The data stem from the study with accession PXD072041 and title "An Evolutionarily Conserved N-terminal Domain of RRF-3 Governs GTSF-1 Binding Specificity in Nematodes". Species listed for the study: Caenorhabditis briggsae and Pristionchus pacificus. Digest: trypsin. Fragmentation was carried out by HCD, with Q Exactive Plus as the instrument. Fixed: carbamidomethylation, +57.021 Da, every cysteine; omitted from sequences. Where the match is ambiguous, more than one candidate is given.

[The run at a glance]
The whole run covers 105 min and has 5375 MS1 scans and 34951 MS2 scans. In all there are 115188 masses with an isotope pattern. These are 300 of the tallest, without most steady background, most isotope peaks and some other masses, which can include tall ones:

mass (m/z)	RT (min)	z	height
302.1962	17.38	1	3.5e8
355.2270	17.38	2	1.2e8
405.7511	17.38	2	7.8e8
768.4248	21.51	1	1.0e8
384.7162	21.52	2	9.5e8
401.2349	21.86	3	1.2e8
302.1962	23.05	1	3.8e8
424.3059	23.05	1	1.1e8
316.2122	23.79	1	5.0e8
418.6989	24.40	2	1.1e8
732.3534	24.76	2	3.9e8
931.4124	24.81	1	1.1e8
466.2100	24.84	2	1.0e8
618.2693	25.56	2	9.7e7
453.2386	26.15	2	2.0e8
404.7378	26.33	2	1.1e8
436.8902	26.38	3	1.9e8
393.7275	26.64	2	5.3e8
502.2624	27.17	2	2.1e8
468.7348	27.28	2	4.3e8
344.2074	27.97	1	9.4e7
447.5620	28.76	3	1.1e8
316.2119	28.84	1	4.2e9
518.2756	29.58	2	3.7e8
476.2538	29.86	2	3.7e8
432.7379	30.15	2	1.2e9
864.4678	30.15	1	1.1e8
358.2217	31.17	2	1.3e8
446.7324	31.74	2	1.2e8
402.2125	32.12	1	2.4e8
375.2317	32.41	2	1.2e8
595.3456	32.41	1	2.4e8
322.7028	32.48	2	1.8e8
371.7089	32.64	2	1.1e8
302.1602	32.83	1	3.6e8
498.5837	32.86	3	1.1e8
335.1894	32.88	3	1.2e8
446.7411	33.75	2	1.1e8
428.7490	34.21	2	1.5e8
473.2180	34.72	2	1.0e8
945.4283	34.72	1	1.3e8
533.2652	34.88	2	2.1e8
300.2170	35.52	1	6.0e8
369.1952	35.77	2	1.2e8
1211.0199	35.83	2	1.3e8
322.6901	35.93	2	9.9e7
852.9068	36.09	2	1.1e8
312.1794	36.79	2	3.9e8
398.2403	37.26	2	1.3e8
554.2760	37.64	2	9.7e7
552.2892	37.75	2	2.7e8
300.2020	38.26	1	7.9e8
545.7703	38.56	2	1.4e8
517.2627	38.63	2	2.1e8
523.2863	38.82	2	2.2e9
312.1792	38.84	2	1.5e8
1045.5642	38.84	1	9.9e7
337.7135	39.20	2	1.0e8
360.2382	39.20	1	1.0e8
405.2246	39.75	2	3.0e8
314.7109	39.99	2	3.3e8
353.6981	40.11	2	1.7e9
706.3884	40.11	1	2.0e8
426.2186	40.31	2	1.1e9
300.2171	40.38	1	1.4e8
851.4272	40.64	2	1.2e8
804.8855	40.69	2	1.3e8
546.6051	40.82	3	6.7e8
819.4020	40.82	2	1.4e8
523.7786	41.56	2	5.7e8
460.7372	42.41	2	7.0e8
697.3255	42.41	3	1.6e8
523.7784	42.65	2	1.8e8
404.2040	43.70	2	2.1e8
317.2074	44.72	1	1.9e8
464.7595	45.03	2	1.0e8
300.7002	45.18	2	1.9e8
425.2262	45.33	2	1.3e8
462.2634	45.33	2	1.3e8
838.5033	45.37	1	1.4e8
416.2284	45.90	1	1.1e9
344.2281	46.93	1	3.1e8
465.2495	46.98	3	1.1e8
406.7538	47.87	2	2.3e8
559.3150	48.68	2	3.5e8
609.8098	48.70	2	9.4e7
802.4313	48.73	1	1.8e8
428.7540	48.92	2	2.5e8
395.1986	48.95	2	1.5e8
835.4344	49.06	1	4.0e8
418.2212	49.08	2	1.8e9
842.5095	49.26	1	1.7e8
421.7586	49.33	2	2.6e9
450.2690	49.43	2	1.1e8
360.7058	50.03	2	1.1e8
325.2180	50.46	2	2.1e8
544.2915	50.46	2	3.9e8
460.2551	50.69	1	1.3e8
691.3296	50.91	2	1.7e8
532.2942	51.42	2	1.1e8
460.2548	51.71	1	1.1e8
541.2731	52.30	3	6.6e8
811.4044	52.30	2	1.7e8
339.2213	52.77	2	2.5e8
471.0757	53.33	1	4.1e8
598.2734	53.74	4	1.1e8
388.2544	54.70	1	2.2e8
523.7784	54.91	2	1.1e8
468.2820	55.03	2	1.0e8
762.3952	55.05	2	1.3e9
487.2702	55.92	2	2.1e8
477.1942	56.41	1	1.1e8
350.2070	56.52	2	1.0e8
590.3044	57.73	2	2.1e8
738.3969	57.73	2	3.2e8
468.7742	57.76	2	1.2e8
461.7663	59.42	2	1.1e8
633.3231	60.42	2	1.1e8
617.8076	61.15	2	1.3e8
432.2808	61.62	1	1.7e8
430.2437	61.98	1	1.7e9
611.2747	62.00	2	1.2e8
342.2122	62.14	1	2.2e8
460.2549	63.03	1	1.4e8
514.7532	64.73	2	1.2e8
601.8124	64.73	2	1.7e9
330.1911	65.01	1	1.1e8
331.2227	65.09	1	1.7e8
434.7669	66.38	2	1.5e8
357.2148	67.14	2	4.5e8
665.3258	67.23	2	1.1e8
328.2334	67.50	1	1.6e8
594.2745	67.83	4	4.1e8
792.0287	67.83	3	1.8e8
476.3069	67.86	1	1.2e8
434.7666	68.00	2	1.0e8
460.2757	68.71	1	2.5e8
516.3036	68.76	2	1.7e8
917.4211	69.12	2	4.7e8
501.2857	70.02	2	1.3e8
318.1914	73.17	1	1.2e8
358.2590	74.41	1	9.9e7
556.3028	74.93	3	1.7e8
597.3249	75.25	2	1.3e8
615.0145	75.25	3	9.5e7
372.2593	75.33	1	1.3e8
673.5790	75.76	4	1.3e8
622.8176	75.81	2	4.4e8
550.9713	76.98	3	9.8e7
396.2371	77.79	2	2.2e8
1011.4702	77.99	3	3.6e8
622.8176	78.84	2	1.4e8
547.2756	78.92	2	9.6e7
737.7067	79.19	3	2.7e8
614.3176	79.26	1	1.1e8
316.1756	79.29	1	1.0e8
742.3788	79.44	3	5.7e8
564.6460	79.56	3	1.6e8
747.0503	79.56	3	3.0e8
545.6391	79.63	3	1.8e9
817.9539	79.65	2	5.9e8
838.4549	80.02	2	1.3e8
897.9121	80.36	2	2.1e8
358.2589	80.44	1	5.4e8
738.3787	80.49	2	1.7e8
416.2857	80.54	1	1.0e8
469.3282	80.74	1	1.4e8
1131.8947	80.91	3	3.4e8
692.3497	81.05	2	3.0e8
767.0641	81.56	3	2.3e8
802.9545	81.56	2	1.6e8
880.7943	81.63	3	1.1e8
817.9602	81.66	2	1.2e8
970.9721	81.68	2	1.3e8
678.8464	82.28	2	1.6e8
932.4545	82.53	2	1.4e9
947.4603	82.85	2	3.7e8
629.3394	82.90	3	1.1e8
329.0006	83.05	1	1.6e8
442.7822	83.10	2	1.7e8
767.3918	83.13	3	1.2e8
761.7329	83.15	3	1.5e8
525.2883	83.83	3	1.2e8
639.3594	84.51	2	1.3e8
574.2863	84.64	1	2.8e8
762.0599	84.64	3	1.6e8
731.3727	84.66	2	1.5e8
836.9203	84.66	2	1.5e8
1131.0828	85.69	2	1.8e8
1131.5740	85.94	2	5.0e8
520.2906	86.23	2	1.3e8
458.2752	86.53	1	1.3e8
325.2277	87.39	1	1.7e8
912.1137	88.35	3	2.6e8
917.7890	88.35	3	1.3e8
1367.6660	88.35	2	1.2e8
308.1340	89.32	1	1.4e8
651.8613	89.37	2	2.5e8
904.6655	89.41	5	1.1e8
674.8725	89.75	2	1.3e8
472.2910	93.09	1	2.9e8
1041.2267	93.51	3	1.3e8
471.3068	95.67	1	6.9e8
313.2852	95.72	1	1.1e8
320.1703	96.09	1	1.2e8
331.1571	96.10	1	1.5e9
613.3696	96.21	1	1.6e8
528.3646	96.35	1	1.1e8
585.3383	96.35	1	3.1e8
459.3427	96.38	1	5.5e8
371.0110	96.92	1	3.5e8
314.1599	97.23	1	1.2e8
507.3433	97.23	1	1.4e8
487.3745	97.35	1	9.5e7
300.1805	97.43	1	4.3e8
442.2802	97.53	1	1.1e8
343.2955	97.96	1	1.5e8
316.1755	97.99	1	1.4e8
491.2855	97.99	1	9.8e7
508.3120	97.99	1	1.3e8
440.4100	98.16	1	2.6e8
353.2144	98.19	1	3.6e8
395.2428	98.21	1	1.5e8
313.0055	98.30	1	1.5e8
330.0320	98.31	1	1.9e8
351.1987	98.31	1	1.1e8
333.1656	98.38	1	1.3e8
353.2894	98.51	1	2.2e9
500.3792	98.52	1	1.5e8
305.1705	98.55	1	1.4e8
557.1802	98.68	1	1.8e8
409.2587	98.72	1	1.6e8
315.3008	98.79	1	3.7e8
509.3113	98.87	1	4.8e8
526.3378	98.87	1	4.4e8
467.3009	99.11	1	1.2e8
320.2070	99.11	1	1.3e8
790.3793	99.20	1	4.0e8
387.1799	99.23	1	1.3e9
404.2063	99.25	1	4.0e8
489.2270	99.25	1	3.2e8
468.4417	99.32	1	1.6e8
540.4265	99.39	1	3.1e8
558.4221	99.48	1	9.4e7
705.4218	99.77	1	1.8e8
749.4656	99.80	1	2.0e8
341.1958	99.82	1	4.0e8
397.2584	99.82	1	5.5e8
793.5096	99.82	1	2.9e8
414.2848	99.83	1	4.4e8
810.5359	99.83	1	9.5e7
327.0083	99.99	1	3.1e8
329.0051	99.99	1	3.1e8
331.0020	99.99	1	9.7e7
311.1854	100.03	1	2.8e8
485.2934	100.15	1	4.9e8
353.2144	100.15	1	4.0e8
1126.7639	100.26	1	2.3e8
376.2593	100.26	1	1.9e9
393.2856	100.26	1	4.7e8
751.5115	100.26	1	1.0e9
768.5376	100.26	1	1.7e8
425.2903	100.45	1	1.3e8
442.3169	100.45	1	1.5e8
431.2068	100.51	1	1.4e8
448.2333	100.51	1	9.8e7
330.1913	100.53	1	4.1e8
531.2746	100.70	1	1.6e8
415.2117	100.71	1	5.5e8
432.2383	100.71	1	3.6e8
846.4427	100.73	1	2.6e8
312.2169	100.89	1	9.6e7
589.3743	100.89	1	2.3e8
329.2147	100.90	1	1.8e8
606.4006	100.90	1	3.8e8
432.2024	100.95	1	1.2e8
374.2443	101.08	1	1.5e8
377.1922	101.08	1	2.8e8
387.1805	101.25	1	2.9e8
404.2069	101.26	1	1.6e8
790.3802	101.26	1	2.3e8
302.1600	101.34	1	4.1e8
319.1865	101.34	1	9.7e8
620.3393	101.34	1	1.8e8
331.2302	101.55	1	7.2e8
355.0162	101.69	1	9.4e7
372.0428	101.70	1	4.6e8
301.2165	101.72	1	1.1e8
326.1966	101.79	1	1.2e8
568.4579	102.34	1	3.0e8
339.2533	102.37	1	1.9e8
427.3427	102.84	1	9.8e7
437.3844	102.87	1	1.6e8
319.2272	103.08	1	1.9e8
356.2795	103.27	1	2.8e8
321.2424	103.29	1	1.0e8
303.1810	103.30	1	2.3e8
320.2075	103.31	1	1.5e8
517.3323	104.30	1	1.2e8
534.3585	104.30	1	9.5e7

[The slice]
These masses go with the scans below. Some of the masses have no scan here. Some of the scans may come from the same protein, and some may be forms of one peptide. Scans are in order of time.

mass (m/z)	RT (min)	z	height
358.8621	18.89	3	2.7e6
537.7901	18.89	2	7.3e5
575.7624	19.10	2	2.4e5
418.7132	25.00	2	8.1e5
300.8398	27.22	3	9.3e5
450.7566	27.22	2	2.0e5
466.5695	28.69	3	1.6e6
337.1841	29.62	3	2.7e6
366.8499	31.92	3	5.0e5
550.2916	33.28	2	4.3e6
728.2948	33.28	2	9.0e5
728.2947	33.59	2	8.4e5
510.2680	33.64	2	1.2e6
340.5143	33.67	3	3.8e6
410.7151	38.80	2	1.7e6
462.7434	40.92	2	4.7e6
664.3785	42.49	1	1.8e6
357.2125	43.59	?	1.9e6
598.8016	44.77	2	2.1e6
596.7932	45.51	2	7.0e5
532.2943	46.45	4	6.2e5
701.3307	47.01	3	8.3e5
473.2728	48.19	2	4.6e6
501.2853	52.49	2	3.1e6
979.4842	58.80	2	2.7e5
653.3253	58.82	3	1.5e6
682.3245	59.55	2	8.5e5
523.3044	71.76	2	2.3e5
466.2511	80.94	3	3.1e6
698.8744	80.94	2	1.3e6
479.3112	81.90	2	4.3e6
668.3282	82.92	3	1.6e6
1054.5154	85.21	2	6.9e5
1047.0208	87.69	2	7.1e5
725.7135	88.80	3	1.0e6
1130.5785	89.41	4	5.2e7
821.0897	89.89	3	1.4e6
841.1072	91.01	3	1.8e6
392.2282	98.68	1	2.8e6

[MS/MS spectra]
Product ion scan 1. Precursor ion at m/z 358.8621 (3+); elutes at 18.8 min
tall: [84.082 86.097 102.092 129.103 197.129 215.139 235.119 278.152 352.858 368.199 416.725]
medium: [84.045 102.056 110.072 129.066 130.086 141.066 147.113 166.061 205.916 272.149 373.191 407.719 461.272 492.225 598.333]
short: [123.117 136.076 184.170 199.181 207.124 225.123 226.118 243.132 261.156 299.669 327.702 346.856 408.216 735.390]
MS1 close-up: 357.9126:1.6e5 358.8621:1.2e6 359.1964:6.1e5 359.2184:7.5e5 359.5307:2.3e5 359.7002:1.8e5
Proposed sequence: ELPHHSLNK
Chance of being right: 99%
From: Nucleolar protein 56 (WBGene00280392, A0A2A6C1I1, Pristionchus pacificus)
Marked peaks: 147.113: y_1 +K | 261.156: y_2 +N | 461.272: y_4 +SL | 598.333: y_5 +H | 299.669: y_5++ | 735.390: y_6 +H | 368.199: y_6++ | 416.725: y_7++ +P | 278.152: y_7+++ | 243.132: b_2 +EL | 129.103: y_1-H2O | 130.086: y_1-NH3 | 408.216: y_7-NH3++ | 225.123: b_2-H2O | 102.056: a_1 | 215.139: a_2 | 352.858: precursor-H2O+++ | 207.124: internal PH-CO | 235.119: internal PH | 84.045: E-H2O immonium | 84.082: K-NH3 immonium | 86.097: L/I immonium | 110.072: H immonium

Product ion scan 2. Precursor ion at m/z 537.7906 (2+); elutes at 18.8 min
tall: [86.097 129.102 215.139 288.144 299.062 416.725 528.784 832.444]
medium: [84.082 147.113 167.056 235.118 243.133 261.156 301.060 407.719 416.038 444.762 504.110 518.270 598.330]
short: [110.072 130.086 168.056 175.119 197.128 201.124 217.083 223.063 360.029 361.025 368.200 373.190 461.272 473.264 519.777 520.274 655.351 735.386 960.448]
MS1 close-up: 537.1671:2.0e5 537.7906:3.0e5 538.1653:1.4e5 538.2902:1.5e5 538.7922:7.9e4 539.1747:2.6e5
The same neutral mass as scan 1, in a different charge state and at about the same time. The peaks in common include that scan's b_2, y_1, y_2, y_4, y_5, y_6, y_6++ and y_7++.
Proposed sequence: ELPHHSLNK
Chance of being right: 99%
From: Nucleolar protein 56 (WBGene00280392, A0A2A6C1I1, Pristionchus pacificus)
Marked peaks: 147.113: y_1 +K | 261.156: y_2 +N | 461.272: y_4 +SL | 598.330: y_5 +H | 735.386: y_6 +H | 368.200: y_6++ | 832.444: y_7 +P | 416.725: y_7++ | 473.264: y_8++ +L | 243.133: b_2 +EL | 407.719: b_7++ | 129.102: y_1-H2O | 130.086: y_1-NH3 | 215.139: a_2 | 528.784: precursor-H2O++ | 201.124: internal SL | 235.118: internal PH | 84.082: K-NH3 immonium | 86.097: L/I immonium | 110.072: H immonium

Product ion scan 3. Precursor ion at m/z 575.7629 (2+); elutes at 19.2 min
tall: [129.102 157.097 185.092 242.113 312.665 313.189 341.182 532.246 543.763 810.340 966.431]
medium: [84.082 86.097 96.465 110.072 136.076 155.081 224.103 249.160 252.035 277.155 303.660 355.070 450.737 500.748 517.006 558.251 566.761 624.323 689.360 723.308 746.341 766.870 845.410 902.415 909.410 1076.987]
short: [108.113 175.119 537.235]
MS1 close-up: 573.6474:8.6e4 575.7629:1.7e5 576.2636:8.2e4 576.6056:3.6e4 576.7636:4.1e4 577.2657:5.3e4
Proposed sequence: SPGVSDM[+15.9949]GTQR
Chance of being right: 95%
From: Uncharacterized protein (WBGene00114489, A0A2A6CG67, Pristionchus pacificus)
Marked peaks: 175.119: y_1 +R | 723.308: y_6 | 810.340: y_7 +S | 909.410: y_8 +V | 966.431: y_9 +G | 532.246: y_10++ +P | 185.092: b_2 +SP | 242.113: b_3 +G | 341.182: b_4 +V | 746.341: y_7-CH4SO | 845.410: y_8-CH4SO | 224.103: b_3-H2O | 157.097: a_2 | 313.189: a_4 | 543.763: precursor-CH4SO++ | 566.761: precursor-H2O++ | 155.081: internal PG

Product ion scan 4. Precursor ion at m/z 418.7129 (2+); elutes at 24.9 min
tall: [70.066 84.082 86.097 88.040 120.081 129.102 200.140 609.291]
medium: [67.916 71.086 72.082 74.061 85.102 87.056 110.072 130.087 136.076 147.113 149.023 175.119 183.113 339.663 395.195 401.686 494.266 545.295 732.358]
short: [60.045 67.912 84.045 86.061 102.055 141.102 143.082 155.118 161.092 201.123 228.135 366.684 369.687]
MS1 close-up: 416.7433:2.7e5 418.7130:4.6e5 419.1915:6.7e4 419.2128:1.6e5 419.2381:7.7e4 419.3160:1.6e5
Proposed sequence: NIDVM[+15.9949]TK
Chance of being right: 98%
From: Nucleolar protein 56 (WBGene00280392, A0A2A6C1I1, Pristionchus pacificus)
Marked peaks: 147.113: y_1 +K | 395.195: y_3 +M[+15.9949]T | 494.266: y_4 +V | 609.291: y_5 +D | 228.135: b_2 +NI | 129.102: y_1-H2O | 130.087: y_1-NH3 | 545.295: y_5-CH4SO | 87.056: a_1 | 200.140: a_2 | 72.082: V immonium | 74.061: T immonium | 84.082: K-NH3 immonium | 86.097: L/I immonium | 88.040: D immonium

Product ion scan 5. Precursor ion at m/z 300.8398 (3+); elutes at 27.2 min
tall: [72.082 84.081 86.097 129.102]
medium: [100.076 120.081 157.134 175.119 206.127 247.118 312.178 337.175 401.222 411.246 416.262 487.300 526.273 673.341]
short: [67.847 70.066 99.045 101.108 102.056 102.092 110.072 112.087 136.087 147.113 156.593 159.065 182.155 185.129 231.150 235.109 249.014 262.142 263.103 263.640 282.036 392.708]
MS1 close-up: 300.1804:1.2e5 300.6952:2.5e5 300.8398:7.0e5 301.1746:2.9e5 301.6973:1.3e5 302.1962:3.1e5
Proposed sequence: VKFDVHR
Chance of being right: 99%
From: Nucleolar protein 56 (WBGene00280392, A0A2A6C1I1, Pristionchus pacificus)
Marked peaks: 175.119: y_1 +R | 312.178: y_2 +H | 156.593: y_2++ | 411.246: y_3 +V | 206.127: y_3++ | 526.273: y_4 +D | 263.640: y_4++ | 673.341: y_5 +F | 337.175: y_5++ | 401.222: y_6++ +K | 392.708: y_6-NH3++ | 235.109: internal FD-CO | 263.103: internal FD | 72.082: V immonium | 84.081: K-NH3 immonium | 101.108: K immonium | 110.072: H immonium | 112.087: R-NH3 immonium | 120.081: F immonium

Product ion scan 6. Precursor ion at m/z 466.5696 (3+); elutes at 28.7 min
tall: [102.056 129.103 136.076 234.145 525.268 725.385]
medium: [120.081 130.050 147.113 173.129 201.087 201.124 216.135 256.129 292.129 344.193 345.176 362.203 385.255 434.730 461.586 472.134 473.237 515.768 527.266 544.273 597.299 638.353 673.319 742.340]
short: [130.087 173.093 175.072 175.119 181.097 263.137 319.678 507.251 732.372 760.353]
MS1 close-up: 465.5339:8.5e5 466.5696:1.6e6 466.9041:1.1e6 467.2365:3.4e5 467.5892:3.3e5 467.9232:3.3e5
Proposed sequence: no reliable match

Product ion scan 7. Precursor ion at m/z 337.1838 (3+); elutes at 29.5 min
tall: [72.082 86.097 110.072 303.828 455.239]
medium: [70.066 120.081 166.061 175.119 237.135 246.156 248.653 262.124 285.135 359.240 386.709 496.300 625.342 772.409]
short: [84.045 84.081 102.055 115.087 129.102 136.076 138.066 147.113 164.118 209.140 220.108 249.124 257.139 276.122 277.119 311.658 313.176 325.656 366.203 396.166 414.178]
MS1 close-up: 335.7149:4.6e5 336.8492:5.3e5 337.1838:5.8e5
Proposed sequence: VHFEHLAR picked at isotope +1
Chance of being right: 90%
From: Nucleolar protein 56 (WBGene00280392, A0A2A6C1I1, Pristionchus pacificus)
Marked peaks: 175.119: y_1 +R | 246.156: y_2 +A | 359.240: y_3 +L | 496.300: y_4 +H | 248.653: y_4++ | 625.342: y_5 +E | 313.176: y_5++ | 772.409: y_6 +F | 386.709: y_6++ | 455.239: y_7++ +H | 303.828: y_7+++ | 237.135: b_2 +VH | 325.656: b_5++ +FEH | 209.140: a_2 | 249.124: internal FE-CO | 257.139: internal HF-CO | 277.119: internal FE | 285.135: internal HF | 396.166: internal HFE-H2O | 414.178: internal HFE | 72.082: V immonium | 84.045: E-H2O immonium | 86.097: L/I immonium | 102.055: E immonium | 110.072: H immonium | 120.081: F immonium

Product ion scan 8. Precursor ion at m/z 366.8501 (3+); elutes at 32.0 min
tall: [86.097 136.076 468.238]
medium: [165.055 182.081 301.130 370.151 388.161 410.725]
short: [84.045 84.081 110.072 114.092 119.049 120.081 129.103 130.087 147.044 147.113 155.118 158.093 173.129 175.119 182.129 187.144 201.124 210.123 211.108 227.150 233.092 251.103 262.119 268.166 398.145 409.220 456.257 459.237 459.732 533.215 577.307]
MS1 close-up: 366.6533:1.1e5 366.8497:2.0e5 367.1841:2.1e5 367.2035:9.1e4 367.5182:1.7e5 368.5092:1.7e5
Proposed sequence: YDSRPFASR
Chance of being right: 70%
Also possible: none of these, 30%
From: Uncharacterized protein (WBGene00114489, A0A2A6CG67, Pristionchus pacificus), if the peptide is right
Marked peaks: 175.119: y_1 +R | 577.307: y_5 | 410.725: y_7++ +SR | 468.238: y_8++ +D | 158.093: y_1-NH3 | 459.237: y_8-H2O++ | 459.732: y_8-NH3++ | 251.103: a_2 | 120.081: F immonium | 136.076: Y immonium

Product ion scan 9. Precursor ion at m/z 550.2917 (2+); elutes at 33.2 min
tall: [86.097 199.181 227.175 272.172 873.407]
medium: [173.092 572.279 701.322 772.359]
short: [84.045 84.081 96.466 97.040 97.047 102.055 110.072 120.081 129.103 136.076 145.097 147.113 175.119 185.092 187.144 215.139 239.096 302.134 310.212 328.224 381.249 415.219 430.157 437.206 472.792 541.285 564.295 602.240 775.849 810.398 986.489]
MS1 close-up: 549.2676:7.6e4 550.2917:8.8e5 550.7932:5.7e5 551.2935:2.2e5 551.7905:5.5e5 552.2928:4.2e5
Proposed sequence: IITAEGQDPR
Chance of being right: 99%
From: 26S proteasome regulatory subunit 7 (WBGene00275724, A0A2A6BSL2, Pristionchus pacificus)
Marked peaks: 175.119: y_1 +R | 272.172: y_2 +P | 572.279: y_5 +GQD | 701.322: y_6 +E | 772.359: y_7 +A | 873.407: y_8 +T | 437.206: y_8++ | 986.489: y_9 +I | 227.175: b_2 +II | 328.224: b_3 +T | 310.212: b_3-H2O | 381.249: b_4-H2O | 810.398: b_8-H2O | 199.181: a_2 | 541.285: precursor-H2O++ | 145.097: internal TA-CO | 173.092: internal TA | 187.144: internal IT-CO | 215.139: internal IT | 302.134: internal TAE | 415.219: internal ITAE | 430.157: internal EGQD | 84.045: E-H2O immonium | 86.097: L/I immonium | 102.055: E immonium

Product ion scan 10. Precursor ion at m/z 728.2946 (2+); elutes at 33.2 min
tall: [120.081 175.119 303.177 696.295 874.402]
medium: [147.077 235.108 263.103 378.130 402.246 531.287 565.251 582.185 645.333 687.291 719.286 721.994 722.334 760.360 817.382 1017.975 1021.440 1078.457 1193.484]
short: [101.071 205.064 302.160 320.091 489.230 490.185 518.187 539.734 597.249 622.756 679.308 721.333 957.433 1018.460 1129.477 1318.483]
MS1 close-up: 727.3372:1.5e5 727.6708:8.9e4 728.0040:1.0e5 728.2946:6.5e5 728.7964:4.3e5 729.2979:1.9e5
Proposed sequence: FDDGM[+15.9949]GGDNEVQR
Chance of being right: 99%
From: 26S proteasome regulatory subunit 7 (WBGene00275724, A0A2A6BSL2, Pristionchus pacificus)
Marked peaks: 175.119: y_1 +R | 303.177: y_2 +Q | 402.246: y_3 +V | 531.287: y_4 +E | 645.333: y_5 +N | 760.360: y_6 +D | 817.382: y_7 +G | 874.402: y_8 +G | 1021.440: y_9 +M[+15.9949] | 1078.457: y_10 +G | 539.734: y_10++ | 1193.484: y_11 +D | 597.249: y_11++ | 263.103: b_2 +FD | 378.130: b_3 +D | 582.185: b_5 +GM[+15.9949] | 565.251: y_11-CH4SO++ | 518.187: b_5-CH4SO | 235.108: a_2 | 696.295: precursor-CH4SO++ | 719.286: precursor-H2O++ | 205.064: internal GM[+15.9949] | 320.091: internal DGM[+15.9949] | 101.071: Q immonium | 120.081: F immonium

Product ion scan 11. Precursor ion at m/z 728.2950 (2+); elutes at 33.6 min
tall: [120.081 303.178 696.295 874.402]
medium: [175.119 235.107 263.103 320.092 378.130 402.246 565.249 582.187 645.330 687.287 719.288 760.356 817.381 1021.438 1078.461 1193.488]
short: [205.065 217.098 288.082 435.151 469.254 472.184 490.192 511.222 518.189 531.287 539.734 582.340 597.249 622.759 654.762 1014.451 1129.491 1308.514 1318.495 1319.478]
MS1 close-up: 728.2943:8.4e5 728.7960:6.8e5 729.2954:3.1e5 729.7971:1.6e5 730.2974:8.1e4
The same precursor as scan 10 and at about the same time. Recurring here: scan 10's y_6, y_7, y_8, y_9, y_10, y_10++, y_11 and y_11++.
Proposed sequence: FDDGM[+15.9949]GGDNEVQR
Chance of being right: 99%
From: 26S proteasome regulatory subunit 7 (WBGene00275724, A0A2A6BSL2, Pristionchus pacificus)
Marked peaks: 175.119: y_1 +R | 303.178: y_2 +Q | 402.246: y_3 +V | 531.287: y_4 +E | 645.330: y_5 +N | 760.356: y_6 +D | 817.381: y_7 +G | 874.402: y_8 +G | 1021.438: y_9 +M[+15.9949] | 511.222: y_9++ | 1078.461: y_10 +G | 539.734: y_10++ | 1193.488: y_11 +D | 597.249: y_11++ | 1308.514: y_12 +D | 654.762: y_12++ | 263.103: b_2 +FD | 378.130: b_3 +D | 435.151: b_4 +G | 582.187: b_5 +M[+15.9949] | 1129.491: y_11-CH4SO | 565.249: y_11-CH4SO++ | 622.759: y_12-CH4SO++ | 518.189: b_5-CH4SO | 235.107: a_2 | 696.295: precursor-CH4SO++ | 719.288: precursor-H2O++ | 205.065: internal GM[+15.9949] | 288.082: internal DDG | 320.092: internal DGM[+15.9949] | 120.081: F immonium

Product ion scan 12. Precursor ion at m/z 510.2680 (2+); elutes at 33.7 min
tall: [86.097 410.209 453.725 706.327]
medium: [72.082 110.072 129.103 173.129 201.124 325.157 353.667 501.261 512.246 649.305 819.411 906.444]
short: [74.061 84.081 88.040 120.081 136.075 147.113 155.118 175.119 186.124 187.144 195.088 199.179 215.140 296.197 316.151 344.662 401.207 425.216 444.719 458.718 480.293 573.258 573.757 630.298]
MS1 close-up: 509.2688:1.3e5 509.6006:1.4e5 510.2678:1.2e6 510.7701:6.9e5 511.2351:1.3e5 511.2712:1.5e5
Proposed sequence: ISLGHSYSR
Chance of being right: 90%
Also possible: LSLGHSYSR, 10%
These differ only by I and L, which have the same mass.
From: Nucleolar protein 56 (WBGene00280392, A0A2A6C1I1, Pristionchus pacificus)
Marked peaks (top candidate): 175.119: y_1 +R | 425.216: y_3 +YS | 512.246: y_4 +S | 649.305: y_5 +H | 325.157: y_5++ | 706.327: y_6 +G | 353.667: y_6++ | 819.411: y_7 +L | 410.209: y_7++ | 906.444: y_8 +S | 453.725: y_8++ | 201.124: b_2 +IS | 316.151: y_5-H2O++ | 344.662: y_6-H2O++ | 401.207: y_7-H2O++ | 444.719: y_8-H2O++ | 296.197: b_3-H2O | 173.129: a_2 | 501.261: precursor-H2O++ | 195.088: internal GH | 86.097: L/I immonium | 110.072: H immonium | 136.075: Y immonium

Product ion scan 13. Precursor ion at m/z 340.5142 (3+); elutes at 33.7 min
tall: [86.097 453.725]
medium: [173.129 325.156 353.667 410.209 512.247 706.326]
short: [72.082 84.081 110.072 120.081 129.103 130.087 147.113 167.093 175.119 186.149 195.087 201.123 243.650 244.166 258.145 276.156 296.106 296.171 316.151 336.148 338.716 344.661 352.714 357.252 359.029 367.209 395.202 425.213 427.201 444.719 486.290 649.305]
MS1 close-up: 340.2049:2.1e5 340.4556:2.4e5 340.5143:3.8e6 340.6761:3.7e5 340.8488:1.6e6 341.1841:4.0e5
The same neutral mass as scan 12, in a different charge state and at about the same time. Recurring here: scan 12's y_3, y_4, y_5, y_5++, y_6, y_6++, y_7++ and y_8++.
Proposed sequence: ISLGHSYSR
Chance of being right: 90%
Also possible: LSLGHSYSR, 10%
These differ only by I and L, which have the same mass.
From: Nucleolar protein 56 (WBGene00280392, A0A2A6C1I1, Pristionchus pacificus)
Marked peaks (top candidate): 175.119: y_1 +R | 425.213: y_3 +YS | 512.247: y_4 +S | 649.305: y_5 +H | 325.156: y_5++ | 706.326: y_6 +G | 353.667: y_6++ | 410.209: y_7++ +L | 453.725: y_8++ +S | 201.123: b_2 +IS | 316.151: y_5-H2O++ | 344.661: y_6-H2O++ | 444.719: y_8-H2O++ | 173.129: a_2 | 167.093: internal GH-CO | 195.087: internal GH | 258.145: internal SLG | 395.202: internal SLGH | 86.097: L/I immonium | 110.072: H immonium

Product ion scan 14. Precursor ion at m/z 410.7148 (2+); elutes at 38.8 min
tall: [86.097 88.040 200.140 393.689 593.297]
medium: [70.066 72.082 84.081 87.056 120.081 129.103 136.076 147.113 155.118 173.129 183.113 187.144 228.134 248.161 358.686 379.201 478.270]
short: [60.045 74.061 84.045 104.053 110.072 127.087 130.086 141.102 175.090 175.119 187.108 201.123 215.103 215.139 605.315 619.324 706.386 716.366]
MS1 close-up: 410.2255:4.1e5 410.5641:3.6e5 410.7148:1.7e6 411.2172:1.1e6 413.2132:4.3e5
Compared with scan 4, the neutral mass is about 16.00 Da lighter. Shared peaks include scan 4's b_2 and y_1. Moved by the same mass: scan 4's y_3 to 379.201, y_4 to 478.270, y_5 to 593.297.
Proposed sequence: NIDVMTK
Chance of being right: 99%
From: Nucleolar protein 56 (WBGene00280392, A0A2A6C1I1, Pristionchus pacificus)
Marked peaks: 147.113: y_1 +K | 248.161: y_2 +T | 379.201: y_3 +M | 478.270: y_4 +V | 593.297: y_5 +D | 706.386: y_6 +I | 228.134: b_2 +NI | 129.103: y_1-H2O | 130.086: y_1-NH3 | 87.056: a_1 | 200.140: a_2 | 187.108: internal DV-CO | 215.103: internal DV | 72.082: V immonium | 74.061: T immonium | 84.081: K-NH3 immonium | 86.097: L/I immonium | 88.040: D immonium | 104.053: M immonium

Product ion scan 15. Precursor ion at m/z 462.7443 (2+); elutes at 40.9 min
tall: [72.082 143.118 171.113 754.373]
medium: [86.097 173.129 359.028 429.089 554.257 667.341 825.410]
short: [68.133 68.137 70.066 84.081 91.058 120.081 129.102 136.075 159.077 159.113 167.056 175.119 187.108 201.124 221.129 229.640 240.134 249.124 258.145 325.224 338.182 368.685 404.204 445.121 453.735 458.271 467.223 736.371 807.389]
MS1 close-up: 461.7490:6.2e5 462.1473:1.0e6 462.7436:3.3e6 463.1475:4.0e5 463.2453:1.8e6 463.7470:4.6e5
Proposed sequence: VASLSEYR
Chance of being right: 99%
From: Nucleolar protein 56 (WBGene00280392, A0A2A6C1I1, Pristionchus pacificus)
Marked peaks: 175.119: y_1 +R | 338.182: y_2 +Y | 467.223: y_3 +E | 554.257: y_4 +S | 667.341: y_5 +L | 754.373: y_6 +S | 825.410: y_7 +A | 171.113: b_2 +VA | 258.145: b_3 +S | 368.685: y_6-H2O++ | 404.204: y_7-H2O++ | 240.134: b_3-H2O | 143.118: a_2 | 453.735: precursor-H2O++ | 159.077: internal AS | 173.129: internal SL-CO | 201.124: internal SL | 72.082: V immonium | 86.097: L/I immonium | 136.075: Y immonium

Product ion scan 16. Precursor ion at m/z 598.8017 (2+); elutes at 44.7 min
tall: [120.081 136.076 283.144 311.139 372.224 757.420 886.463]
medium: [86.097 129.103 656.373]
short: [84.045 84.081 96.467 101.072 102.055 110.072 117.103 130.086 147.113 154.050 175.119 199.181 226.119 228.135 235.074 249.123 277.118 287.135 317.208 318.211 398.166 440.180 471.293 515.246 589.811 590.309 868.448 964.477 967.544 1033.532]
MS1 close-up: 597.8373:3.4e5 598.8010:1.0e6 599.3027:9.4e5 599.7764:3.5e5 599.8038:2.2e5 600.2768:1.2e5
Proposed sequence: YFETGQVPQK
Chance of being right: 99%
From: Nucleolar protein 56 (WBGene00280392, A0A2A6C1I1, Pristionchus pacificus)
Marked peaks: 147.113: y_1 +K | 372.224: y_3 +PQ | 471.293: y_4 +V | 656.373: y_6 +GQ | 757.420: y_7 +T | 886.463: y_8 +E | 1033.532: y_9 +F | 311.139: b_2 +YF | 440.180: b_3 +E | 129.103: y_1-H2O | 130.086: y_1-NH3 | 868.448: y_8-H2O | 283.144: a_2 | 226.119: internal PQ | 228.135: internal QV | 249.123: internal FE-CO | 277.118: internal FE | 287.135: internal TGQ | 84.045: E-H2O immonium | 84.081: K-NH3 immonium | 101.072: Q immonium | 102.055: E immonium | 120.081: F immonium | 136.076: Y immonium

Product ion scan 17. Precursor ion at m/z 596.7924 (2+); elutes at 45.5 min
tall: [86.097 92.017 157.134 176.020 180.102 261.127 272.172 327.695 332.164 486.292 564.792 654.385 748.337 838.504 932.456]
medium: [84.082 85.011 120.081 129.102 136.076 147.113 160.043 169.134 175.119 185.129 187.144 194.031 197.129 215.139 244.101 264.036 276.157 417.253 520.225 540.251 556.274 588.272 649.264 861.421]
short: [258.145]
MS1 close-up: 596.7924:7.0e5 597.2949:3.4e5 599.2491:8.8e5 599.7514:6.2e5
Proposed sequence: LM[+15.9949]AIVEDEEK
Chance of being right: 99%
From: Nucleolar protein 56 (WBGene00280392, A0A2A6C1I1, Pristionchus pacificus)
Marked peaks: 147.113: y_1 +K | 276.157: y_2 +E | 520.225: y_4 +DE | 649.264: y_5 +E | 748.337: y_6 +V | 861.421: y_7 +I | 932.456: y_8 +A | 540.251: y_9++ +M[+15.9949] | 261.127: b_2 +LM[+15.9949] | 332.164: b_3 +A | 129.102: y_1-H2O | 258.145: y_2-H2O | 197.129: b_2-CH4SO | 564.792: precursor-CH4SO++ | 84.082: K-NH3 immonium | 86.097: L/I immonium

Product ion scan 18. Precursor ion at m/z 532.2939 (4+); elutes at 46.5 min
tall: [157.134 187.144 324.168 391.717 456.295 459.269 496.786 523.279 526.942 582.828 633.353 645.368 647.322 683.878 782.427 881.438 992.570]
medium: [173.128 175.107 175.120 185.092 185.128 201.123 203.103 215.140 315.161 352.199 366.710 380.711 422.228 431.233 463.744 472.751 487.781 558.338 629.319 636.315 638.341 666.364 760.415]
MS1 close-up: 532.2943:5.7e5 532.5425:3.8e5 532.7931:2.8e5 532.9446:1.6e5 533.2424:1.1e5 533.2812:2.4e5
Proposed sequence: TLHHSALTTTAPLHSVGVQR
Chance of being right: 99%
From: Uncharacterized protein (WBGene00114489, A0A2A6CG67, Pristionchus pacificus)
Marked peaks: 175.120: y_1 +R | 459.269: y_4 +GVQ | 558.338: y_5 +V | 645.368: y_6 +S | 782.427: y_7 +H | 391.717: y_7++ | 992.570: y_9 +PL | 496.786: y_9++ | 582.828: y_11++ +TA | 633.353: y_12++ +T | 683.878: y_13++ +T | 215.140: b_2 +TL | 352.199: b_3 +H | 647.322: b_6 +HSA | 324.168: b_6++ | 760.415: b_7 +L | 380.711: b_7++ | 431.233: b_8++ +T | 487.781: y_9-H2O++ | 629.319: b_6-H2O | 315.161: b_6-H2O++ | 422.228: b_8-H2O++ | 472.751: b_9-H2O++ | 523.279: b_10-H2O++ | 187.144: a_2 | 157.134: internal AL-CO | 175.107: internal TT-CO | 185.092: internal TT-H2O | 185.128: internal AL | 203.103: internal TT

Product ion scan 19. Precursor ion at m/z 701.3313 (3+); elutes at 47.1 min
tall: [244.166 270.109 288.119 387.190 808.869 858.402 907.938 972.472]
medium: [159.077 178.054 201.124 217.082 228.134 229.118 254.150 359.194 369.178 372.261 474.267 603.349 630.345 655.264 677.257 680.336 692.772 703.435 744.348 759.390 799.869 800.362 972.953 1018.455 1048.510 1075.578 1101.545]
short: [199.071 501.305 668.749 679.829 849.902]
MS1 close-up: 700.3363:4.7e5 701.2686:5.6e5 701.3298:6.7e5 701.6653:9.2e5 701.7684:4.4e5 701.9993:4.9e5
Proposed sequence: ASEVVEEEQENVEEEKPK
Chance of being right: 99%
From: Nucleolar protein 56 (WBGene00280392, A0A2A6C1I1, Pristionchus pacificus)
Marked peaks: 244.166: y_2 +PK | 372.261: y_3 +K | 501.305: y_4 +E | 630.345: y_5 +E | 759.390: y_6 +E | 1101.545: y_9 +ENV | 679.829: y_11++ +EQ | 808.869: y_13++ +EE | 858.402: y_14++ +V | 907.938: y_15++ +V | 159.077: b_2 +AS | 288.119: b_3 +E | 387.190: b_4 +V | 744.348: b_7 +VEE | 799.869: y_13-H2O++ | 800.362: y_13-NH3++ | 270.109: b_3-H2O | 369.178: b_4-H2O | 359.194: a_4 | 199.071: internal SE-H2O | 201.124: internal EV-CO | 217.082: internal SE | 229.118: internal EV | 680.336: y_11++ 13C

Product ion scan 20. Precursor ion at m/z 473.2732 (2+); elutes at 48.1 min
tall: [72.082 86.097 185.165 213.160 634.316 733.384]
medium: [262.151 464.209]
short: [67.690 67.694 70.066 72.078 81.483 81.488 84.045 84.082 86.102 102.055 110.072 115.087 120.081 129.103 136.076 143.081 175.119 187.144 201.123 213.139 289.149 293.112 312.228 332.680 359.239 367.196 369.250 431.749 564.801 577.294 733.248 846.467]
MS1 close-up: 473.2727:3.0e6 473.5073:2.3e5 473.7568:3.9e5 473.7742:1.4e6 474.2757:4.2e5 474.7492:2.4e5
Proposed sequence: VIVGISDSR
Chance of being right: 99%
From: Nucleolar protein 56 (WBGene00280392, A0A2A6C1I1, Pristionchus pacificus)
Marked peaks: 175.119: y_1 +R | 262.151: y_2 +S | 464.209: y_4 +SD | 577.294: y_5 +I | 289.149: y_5++ | 634.316: y_6 +G | 733.384: y_7 +V | 367.196: y_7++ | 846.467: y_8 +I | 213.160: b_2 +VI | 312.228: b_3 +V | 369.250: b_4 +G | 185.165: a_2 | 201.123: internal IS | 72.082: V immonium | 86.097: L/I immonium

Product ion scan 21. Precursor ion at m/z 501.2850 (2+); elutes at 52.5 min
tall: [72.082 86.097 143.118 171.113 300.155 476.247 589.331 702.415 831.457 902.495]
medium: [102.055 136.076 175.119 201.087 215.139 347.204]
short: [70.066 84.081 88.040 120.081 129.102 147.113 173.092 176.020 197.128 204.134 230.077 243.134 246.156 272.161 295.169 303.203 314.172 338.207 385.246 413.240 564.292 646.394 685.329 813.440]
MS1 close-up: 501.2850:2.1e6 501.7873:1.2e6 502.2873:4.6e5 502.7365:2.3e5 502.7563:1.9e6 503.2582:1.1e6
Proposed sequence: VAEILETAR
Chance of being right: 99%
From: Nucleolar protein 56 (WBGene00280392, A0A2A6C1I1, Pristionchus pacificus)
Marked peaks: 175.119: y_1 +R | 246.156: y_2 +A | 347.204: y_3 +T | 476.247: y_4 +E | 589.331: y_5 +L | 295.169: y_5++ | 702.415: y_6 +I | 831.457: y_7 +E | 902.495: y_8 +A | 171.113: b_2 +VA | 300.155: b_3 +E | 413.240: b_4 +I | 813.440: y_7-H2O | 143.118: a_2 | 272.161: a_3 | 385.246: a_4 | 173.092: internal TA | 201.087: internal AE | 215.139: internal EI-CO | 243.134: internal EI | 314.172: internal AEI | 72.082: V immonium | 86.097: L/I immonium | 102.055: E immonium

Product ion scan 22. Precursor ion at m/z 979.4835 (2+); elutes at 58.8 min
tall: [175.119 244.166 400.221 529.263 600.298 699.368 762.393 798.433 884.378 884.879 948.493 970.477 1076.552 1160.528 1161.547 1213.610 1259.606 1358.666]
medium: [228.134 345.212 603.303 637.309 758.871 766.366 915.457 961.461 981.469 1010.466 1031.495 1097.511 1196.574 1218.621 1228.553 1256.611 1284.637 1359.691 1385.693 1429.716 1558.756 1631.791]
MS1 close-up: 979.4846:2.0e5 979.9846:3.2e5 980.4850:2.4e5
Proposed sequence: KAAEEAVVEEEAVEETPK
Chance of being right: 99%
From: Nucleolar protein 56 (WBGene00280392, A0A2A6C1I1, Pristionchus pacificus)
Marked peaks: 244.166: y_2 +PK | 345.212: y_3 +T | 603.303: y_5 +EE | 1031.495: y_9 | 1160.528: y_10 +E | 1259.606: y_11 +V | 1358.666: y_12 +V | 1429.716: y_13 +A | 1558.756: y_14 +E | 400.221: b_4 | 529.263: b_5 +E | 600.298: b_6 +A | 699.368: b_7 +V | 798.433: b_8 +V | 1256.611: b_12 | 970.477: precursor-H2O++

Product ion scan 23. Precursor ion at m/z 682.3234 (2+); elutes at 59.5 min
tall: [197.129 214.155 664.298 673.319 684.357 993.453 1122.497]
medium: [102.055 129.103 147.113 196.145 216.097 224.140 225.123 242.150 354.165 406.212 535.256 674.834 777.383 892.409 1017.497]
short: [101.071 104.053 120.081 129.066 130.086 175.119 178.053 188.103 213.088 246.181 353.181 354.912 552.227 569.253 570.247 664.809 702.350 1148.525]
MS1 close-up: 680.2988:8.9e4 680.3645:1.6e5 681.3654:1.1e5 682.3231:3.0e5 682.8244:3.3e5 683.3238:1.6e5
Proposed sequence: QIETDIEECVK
Chance of being right: 99%
From: 26S proteasome regulatory subunit 7 (WBGene00275724, A0A2A6BSL2, Pristionchus pacificus)
Marked peaks: 147.113: y_1 +K | 246.181: y_2 +V | 406.212: y_3 +C | 535.256: y_4 +E | 664.298: y_5 +E | 777.383: y_6 +I | 892.409: y_7 +D | 993.453: y_8 +T | 1122.497: y_9 +E | 242.150: b_2 +QI | 129.103: y_1-H2O | 130.086: y_1-NH3 | 224.140: b_2-H2O | 225.123: b_2-NH3 | 353.181: b_3-H2O | 354.165: b_3-NH3 | 569.253: b_5-H2O | 101.071: a_1 | 214.155: a_2 | 673.319: precursor-H2O++ | 102.055: E immonium

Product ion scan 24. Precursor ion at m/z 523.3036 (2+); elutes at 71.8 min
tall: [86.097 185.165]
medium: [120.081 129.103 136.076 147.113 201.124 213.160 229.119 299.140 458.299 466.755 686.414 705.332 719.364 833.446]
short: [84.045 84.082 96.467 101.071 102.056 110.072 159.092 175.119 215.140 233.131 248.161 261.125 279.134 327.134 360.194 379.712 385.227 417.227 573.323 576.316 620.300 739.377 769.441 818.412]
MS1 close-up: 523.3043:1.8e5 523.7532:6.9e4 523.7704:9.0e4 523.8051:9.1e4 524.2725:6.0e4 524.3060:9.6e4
Proposed sequence: unassigned

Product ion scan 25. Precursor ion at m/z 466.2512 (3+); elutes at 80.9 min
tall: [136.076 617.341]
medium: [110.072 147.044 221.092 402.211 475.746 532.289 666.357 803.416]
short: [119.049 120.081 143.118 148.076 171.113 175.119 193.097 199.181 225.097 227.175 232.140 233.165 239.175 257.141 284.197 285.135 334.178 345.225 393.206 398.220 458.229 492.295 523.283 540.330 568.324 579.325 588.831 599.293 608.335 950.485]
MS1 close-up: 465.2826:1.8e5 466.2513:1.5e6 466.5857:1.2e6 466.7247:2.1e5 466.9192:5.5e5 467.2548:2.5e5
Proposed sequence: YGLLFHSSFIGR
Chance of being right: 99%
From: Nucleolar protein 56 (WBGene00280392, A0A2A6C1I1, Pristionchus pacificus)
Marked peaks: 175.119: y_1 +R | 232.140: y_2 +G | 345.225: y_3 +I | 492.295: y_4 +F | 579.325: y_5 +S | 666.357: y_6 +S | 803.416: y_7 +H | 402.211: y_7++ | 950.485: y_8 +F | 475.746: y_8++ | 532.289: y_9++ +L | 588.831: y_10++ +L | 617.341: y_11++ +G | 221.092: b_2 +YG | 334.178: b_3 +L | 393.206: y_7-H2O++ | 523.283: y_9-H2O++ | 608.335: y_11-H2O++ | 193.097: a_2 | 143.118: internal GL-CO | 171.113: internal GL | 199.181: internal LL-CO | 225.097: internal HS | 227.175: internal LL | 257.141: internal FH-CO | 284.197: internal GLL | 285.135: internal FH | 398.220: internal LFH | 110.072: H immonium | 120.081: F immonium | 136.076: Y immonium

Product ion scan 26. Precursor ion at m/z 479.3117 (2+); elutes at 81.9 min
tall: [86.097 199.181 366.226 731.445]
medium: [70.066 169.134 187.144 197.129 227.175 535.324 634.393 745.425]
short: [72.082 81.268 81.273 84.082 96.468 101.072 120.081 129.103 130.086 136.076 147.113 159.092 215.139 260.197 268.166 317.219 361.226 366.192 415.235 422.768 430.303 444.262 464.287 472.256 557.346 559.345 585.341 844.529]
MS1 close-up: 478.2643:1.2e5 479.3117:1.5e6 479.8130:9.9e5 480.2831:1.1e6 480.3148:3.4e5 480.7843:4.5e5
Proposed sequence: ILPVAFGIK
Chance of being right: 99%
From: Eef-1B.1 (WBGene00091356, A0A454XRZ3, Pristionchus pacificus)
Marked peaks: 147.113: y_1 +K | 260.197: y_2 +I | 317.219: y_3 +G | 464.287: y_4 +F | 535.324: y_5 +A | 268.166: y_5++ | 634.393: y_6 +V | 731.445: y_7 +P | 366.226: y_7++ | 844.529: y_8 +L | 422.768: y_8++ | 227.175: b_2 +IL | 129.103: y_1-H2O | 130.086: y_1-NH3 | 199.181: a_2 | 169.134: internal PV-CO | 197.129: internal PV | 415.235: internal PVAF | 472.256: internal PVAFG | 585.341: internal PVAFGI | 70.066: P immonium | 72.082: V immonium | 84.082: K-NH3 immonium | 86.097: L/I immonium | 120.081: F immonium

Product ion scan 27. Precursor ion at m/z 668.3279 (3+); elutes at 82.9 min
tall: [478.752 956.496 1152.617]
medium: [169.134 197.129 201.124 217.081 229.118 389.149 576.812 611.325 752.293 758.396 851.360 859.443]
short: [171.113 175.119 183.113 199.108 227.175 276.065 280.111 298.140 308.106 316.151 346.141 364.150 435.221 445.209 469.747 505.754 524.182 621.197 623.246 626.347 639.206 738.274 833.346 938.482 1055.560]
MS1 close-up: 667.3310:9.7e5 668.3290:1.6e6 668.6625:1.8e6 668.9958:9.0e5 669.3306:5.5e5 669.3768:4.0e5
Proposed sequence: IDCFSEVPVPTFGEHLR
Chance of being right: 99%
From: Nucleolar protein 56 (WBGene00280392, A0A2A6C1I1, Pristionchus pacificus)
Marked peaks: 175.119: y_1 +R | 611.325: y_5 | 758.396: y_6 +F | 859.443: y_7 +T | 956.496: y_8 +P | 478.752: y_8++ | 1055.560: y_9 +V | 1152.617: y_10 +P | 576.812: y_10++ | 626.347: y_11++ +V | 229.118: b_2 +ID | 389.149: b_3 +C | 623.246: b_5 +FS | 752.293: b_6 +E | 851.360: b_7 +V | 938.482: y_8-H2O | 469.747: y_8-H2O++ | 833.346: b_7-H2O | 201.124: a_2 | 169.134: internal VP-CO | 171.113: internal PT-CO | 197.129: internal VP | 199.108: internal PT | 217.081: internal SE | 276.065: internal DC | 280.111: internal CF-CO | 298.140: internal SEV-H2O | 308.106: internal CF | 316.151: internal SEV | 346.141: internal FSE-H2O | 364.150: internal FSE | 524.182: internal CFSE

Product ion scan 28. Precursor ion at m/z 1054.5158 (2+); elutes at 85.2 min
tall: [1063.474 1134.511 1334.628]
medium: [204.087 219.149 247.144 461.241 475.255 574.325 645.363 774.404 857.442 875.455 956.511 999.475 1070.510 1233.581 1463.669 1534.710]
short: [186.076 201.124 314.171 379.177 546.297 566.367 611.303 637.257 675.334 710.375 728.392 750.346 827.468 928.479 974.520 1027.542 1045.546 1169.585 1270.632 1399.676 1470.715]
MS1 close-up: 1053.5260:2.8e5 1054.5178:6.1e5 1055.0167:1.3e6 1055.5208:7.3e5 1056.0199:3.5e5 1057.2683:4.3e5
Proposed sequence: FVVDLAETVAPTDIEEGM[+15.9949]R
Chance of being right: 99%
From: 26S proteasome regulatory subunit 7 (WBGene00275724, A0A2A6BSL2, Pristionchus pacificus)
Marked peaks: 379.177: y_3 +GM[+15.9949]R | 637.257: y_5 +EE | 750.346: y_6 +I | 1063.474: y_9 +PTD | 1134.511: y_10 +A | 1233.581: y_11 +V | 1334.628: y_12 +T | 1463.669: y_13 +E | 1534.710: y_14 +A | 247.144: b_2 +FV | 461.241: b_4 +VD | 574.325: b_5 +L | 645.363: b_6 +A | 774.404: b_7 +E | 875.455: b_8 +T | 974.520: b_9 +V | 999.475: y_9-CH4SO | 1070.510: y_10-CH4SO | 1169.585: y_11-CH4SO | 1270.632: y_12-CH4SO | 1399.676: y_13-CH4SO | 1470.715: y_14-CH4SO | 857.442: b_8-H2O | 956.511: b_9-H2O | 1027.542: b_10-H2O | 219.149: a_2 | 201.124: internal TV | 314.171: internal VVD

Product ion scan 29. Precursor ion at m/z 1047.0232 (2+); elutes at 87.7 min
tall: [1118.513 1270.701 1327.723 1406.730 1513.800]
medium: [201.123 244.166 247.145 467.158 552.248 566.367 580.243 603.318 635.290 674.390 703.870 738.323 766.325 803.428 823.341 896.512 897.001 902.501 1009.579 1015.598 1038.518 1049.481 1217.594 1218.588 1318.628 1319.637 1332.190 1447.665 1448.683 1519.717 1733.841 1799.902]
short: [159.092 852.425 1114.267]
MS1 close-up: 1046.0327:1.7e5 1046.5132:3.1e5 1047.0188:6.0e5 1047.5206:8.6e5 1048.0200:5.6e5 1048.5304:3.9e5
Proposed sequence: FVVDLAETVAPTDIEEGMR picked at isotope +1
Chance of being right: 85%
Also possible: none of these, 15%
From: 26S proteasome regulatory subunit 7 (WBGene00275724, A0A2A6BSL2, Pristionchus pacificus)
Marked peaks: 1118.513: y_10 | 1217.594: y_11 +V | 1318.628: y_12 +T | 1447.665: y_13 +E | 247.145: b_2 +FV | 1218.588: y_11 13C | 1319.637: y_12 13C

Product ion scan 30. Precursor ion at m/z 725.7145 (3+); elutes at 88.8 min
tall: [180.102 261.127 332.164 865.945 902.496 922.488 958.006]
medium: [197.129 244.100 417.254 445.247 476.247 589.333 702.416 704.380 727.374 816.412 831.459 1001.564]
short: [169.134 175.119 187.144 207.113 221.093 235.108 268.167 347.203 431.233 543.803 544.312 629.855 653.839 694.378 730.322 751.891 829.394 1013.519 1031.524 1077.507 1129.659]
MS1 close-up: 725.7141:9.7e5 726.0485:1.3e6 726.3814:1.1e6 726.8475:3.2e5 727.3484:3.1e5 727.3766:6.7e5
Compared with scan 17, this peptide measures about 982.55 Da heavier. The peaks in common include that scan's b_2 and b_3. Shifted by that mass, divided by the ion's charge: scan 17's y_1 to 1129.659 (y_10 here), y_9++ to 1031.524 (y_18++ here).
Proposed sequence: LM[+15.9949]AIVEDEEKVAEILETAR
Chance of being right: 99%
From: Nucleolar protein 56 (WBGene00280392, A0A2A6C1I1, Pristionchus pacificus)
Marked peaks: 175.119: y_1 +R | 347.203: y_3 +TA | 476.247: y_4 +E | 589.333: y_5 +L | 702.416: y_6 +I | 831.459: y_7 +E | 902.496: y_8 +A | 1001.564: y_9 +V | 1129.659: y_10 +K | 629.855: y_11++ +E | 694.378: y_12++ +E | 751.891: y_13++ +D | 816.412: y_14++ +E | 865.945: y_15++ +V | 922.488: y_16++ +I | 958.006: y_17++ +A | 1031.524: y_18++ +M[+15.9949] | 261.127: b_2 +LM[+15.9949] | 332.164: b_3 +A | 445.247: b_4 +I | 544.312: b_5 +V | 197.129: b_2-CH4SO | 268.167: b_3-CH4SO | 417.254: a_4 | 704.380: precursor-CH4SO+++ | 431.233: internal M[+15.9949]AIV

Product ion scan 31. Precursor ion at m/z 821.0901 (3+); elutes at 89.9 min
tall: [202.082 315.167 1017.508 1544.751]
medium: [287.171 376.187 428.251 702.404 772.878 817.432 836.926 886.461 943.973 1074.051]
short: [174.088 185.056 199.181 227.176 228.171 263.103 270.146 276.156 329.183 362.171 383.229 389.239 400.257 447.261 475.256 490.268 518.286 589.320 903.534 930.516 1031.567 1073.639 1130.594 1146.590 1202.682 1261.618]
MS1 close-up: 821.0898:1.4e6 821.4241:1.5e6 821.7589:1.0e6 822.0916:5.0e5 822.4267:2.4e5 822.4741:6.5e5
Proposed sequence: SNIIFDVKPWDDTIDIAEIEK
Chance of being right: 99%
From: Eef-1B.1 (WBGene00091356, A0A454XRZ3, Pristionchus pacificus)
Marked peaks: 276.156: y_2 +EK | 389.239: y_3 +I | 518.286: y_4 +E | 589.320: y_5 +A | 702.404: y_6 +I | 817.432: y_7 +D | 930.516: y_8 +I | 1031.567: y_9 +T | 1146.590: y_10 +D | 1261.618: y_11 +D | 1544.751: y_13 +PW | 772.878: y_13++ | 836.926: y_14++ +K | 886.461: y_15++ +V | 943.973: y_16++ +D | 1017.508: y_17++ +F | 1074.051: y_18++ +I | 1130.594: y_19++ +I | 202.082: b_2 +SN | 315.167: b_3 +I | 428.251: b_4 +I | 185.056: b_2-NH3 | 174.088: a_2 | 287.171: a_3 | 400.257: a_4 | 199.181: internal II-CO | 227.176: internal II | 228.171: internal VK | 263.103: internal FD | 362.171: internal FDV | 376.187: internal IFD | 475.256: internal IFDV | 490.268: internal FDVK

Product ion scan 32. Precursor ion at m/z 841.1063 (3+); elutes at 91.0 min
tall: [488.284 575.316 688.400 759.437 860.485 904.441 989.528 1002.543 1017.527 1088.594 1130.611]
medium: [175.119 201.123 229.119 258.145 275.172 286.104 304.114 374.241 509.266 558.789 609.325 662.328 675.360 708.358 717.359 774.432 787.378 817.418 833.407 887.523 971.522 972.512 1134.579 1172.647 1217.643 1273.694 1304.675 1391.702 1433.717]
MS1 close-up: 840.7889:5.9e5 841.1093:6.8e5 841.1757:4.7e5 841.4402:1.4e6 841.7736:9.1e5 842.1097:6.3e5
Proposed sequence: IKEFEDAALISSEVETAISNVQK
Chance of being right: 99%
From: Nucleolar protein 56 (WBGene00280392, A0A2A6C1I1, Pristionchus pacificus)
Marked peaks: 275.172: y_2 +QK | 374.241: y_3 +V | 488.284: y_4 +N | 575.316: y_5 +S | 688.400: y_6 +I | 759.437: y_7 +A | 860.485: y_8 +T | 989.528: y_9 +E | 1088.594: y_10 +V | 1391.702: y_13 +SSE | 833.407: b_7 | 904.441: b_8 +A | 1017.527: b_9 +L | 509.266: b_9++ | 1130.611: b_10 +I | 1217.643: b_11 +S | 609.325: b_11++ | 1304.675: b_12 +S | 1433.717: b_13 +E | 717.359: b_13++ | 258.145: y_2-NH3 | 971.522: y_9-H2O | 708.358: b_13-H2O++ | 201.123: internal IS | 229.119: internal EV | 286.104: internal SSE-H2O | 304.114: internal SSE

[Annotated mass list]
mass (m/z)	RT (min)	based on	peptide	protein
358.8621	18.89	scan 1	ELPHHSLNK	Nucleolar protein 56 (A0A2A6C1I1)
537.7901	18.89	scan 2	ELPHHSLNK	Nucleolar protein 56 (A0A2A6C1I1)
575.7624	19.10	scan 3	SPGVSDM[+15.9949]GTQR	Uncharacterized protein (A0A2A6CG67)
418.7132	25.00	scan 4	NIDVM[+15.9949]TK	Nucleolar protein 56 (A0A2A6C1I1)
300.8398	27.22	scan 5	VKFDVHR	Nucleolar protein 56 (A0A2A6C1I1)
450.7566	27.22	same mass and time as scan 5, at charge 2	VKFDVHR	Nucleolar protein 56 (A0A2A6C1I1)
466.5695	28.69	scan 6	unassigned	-
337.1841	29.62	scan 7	VHFEHLAR picked at isotope +1	Nucleolar protein 56 (A0A2A6C1I1)
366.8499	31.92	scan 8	YDSRPFASR (uncertain)	Uncharacterized protein (A0A2A6CG67), if the peptide is right
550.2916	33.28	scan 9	IITAEGQDPR	26S proteasome regulatory subunit 7 (A0A2A6BSL2)
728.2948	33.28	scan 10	FDDGM[+15.9949]GGDNEVQR	26S proteasome regulatory subunit 7 (A0A2A6BSL2)
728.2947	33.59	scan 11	FDDGM[+15.9949]GGDNEVQR	26S proteasome regulatory subunit 7 (A0A2A6BSL2)
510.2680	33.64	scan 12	ISLGHSYSR	Nucleolar protein 56 (A0A2A6C1I1)
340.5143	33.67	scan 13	ISLGHSYSR	Nucleolar protein 56 (A0A2A6C1I1)
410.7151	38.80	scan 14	NIDVMTK	Nucleolar protein 56 (A0A2A6C1I1)
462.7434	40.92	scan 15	VASLSEYR	Nucleolar protein 56 (A0A2A6C1I1)
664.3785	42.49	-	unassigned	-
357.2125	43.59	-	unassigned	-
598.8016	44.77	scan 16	YFETGQVPQK	Nucleolar protein 56 (A0A2A6C1I1)
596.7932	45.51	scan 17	LM[+15.9949]AIVEDEEK	Nucleolar protein 56 (A0A2A6C1I1)
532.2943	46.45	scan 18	TLHHSALTTTAPLHSVGVQR	Uncharacterized protein (A0A2A6CG67)
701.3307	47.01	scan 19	ASEVVEEEQENVEEEKPK	Nucleolar protein 56 (A0A2A6C1I1)
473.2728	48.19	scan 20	VIVGISDSR	Nucleolar protein 56 (A0A2A6C1I1)
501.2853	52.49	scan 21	VAEILETAR	Nucleolar protein 56 (A0A2A6C1I1)
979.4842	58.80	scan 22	KAAEEAVVEEEAVEETPK	Nucleolar protein 56 (A0A2A6C1I1)
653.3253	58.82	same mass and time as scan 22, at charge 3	KAAEEAVVEEEAVEETPK	Nucleolar protein 56 (A0A2A6C1I1)
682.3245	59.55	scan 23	QIETDIEECVK	26S proteasome regulatory subunit 7 (A0A2A6BSL2)
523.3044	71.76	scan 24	unassigned	-
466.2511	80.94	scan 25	YGLLFHSSFIGR	Nucleolar protein 56 (A0A2A6C1I1)
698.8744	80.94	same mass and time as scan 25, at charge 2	YGLLFHSSFIGR	Nucleolar protein 56 (A0A2A6C1I1)
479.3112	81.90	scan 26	ILPVAFGIK	Eef-1B.1 (A0A454XRZ3)
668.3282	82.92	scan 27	IDCFSEVPVPTFGEHLR	Nucleolar protein 56 (A0A2A6C1I1)
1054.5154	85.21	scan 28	FVVDLAETVAPTDIEEGM[+15.9949]R	26S proteasome regulatory subunit 7 (A0A2A6BSL2)
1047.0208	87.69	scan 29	FVVDLAETVAPTDIEEGMR picked at isotope +1	26S proteasome regulatory subunit 7 (A0A2A6BSL2)
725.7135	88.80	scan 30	LM[+15.9949]AIVEDEEKVAEILETAR	Nucleolar protein 56 (A0A2A6C1I1)
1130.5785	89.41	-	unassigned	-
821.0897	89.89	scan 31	SNIIFDVKPWDDTIDIAEIEK	Eef-1B.1 (A0A454XRZ3)
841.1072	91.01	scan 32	IKEFEDAALISSEVETAISNVQK	Nucleolar protein 56 (A0A2A6C1I1)
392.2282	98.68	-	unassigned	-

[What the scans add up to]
- Scans 1, 2, 4, 5, 7, 12, 13, 14, 15, 16, 17, 19, 20, 21, 22, 25, 27, 30 and 32: 16 peptides of Nucleolar protein 56 (WBGene00280392, A0A2A6C1I1, Pristionchus pacificus). These scans cover residues 21-43, 92-100, 129-145, 148-156, 168-174, 244-262, 284-291, 361-372, 395-411, 420-436, 461-478 and 484-501 of its 514 residues.
- Scans 3 and 18: 2 peptides of Uncharacterized protein (WBGene00114489, A0A2A6CG67, Pristionchus pacificus). These scans cover residues 72-91 and 127-137 of its 240 residues. Scan 8 may belong here too.
- Scans 9, 10, 11, 23, 28 and 29: 4 peptides of 26S proteasome regulatory subunit 7 (WBGene00275724, A0A2A6BSL2, Pristionchus pacificus). These scans cover residues 49-59, 103-112, 123-141 and 287-299 of its 435 residues.
- Scans 26 and 31: 2 peptides of Eef-1B.1 (WBGene00091356, A0A454XRZ3, Pristionchus pacificus). These scans cover residues 124-144 and 161-169 of its 209 residues.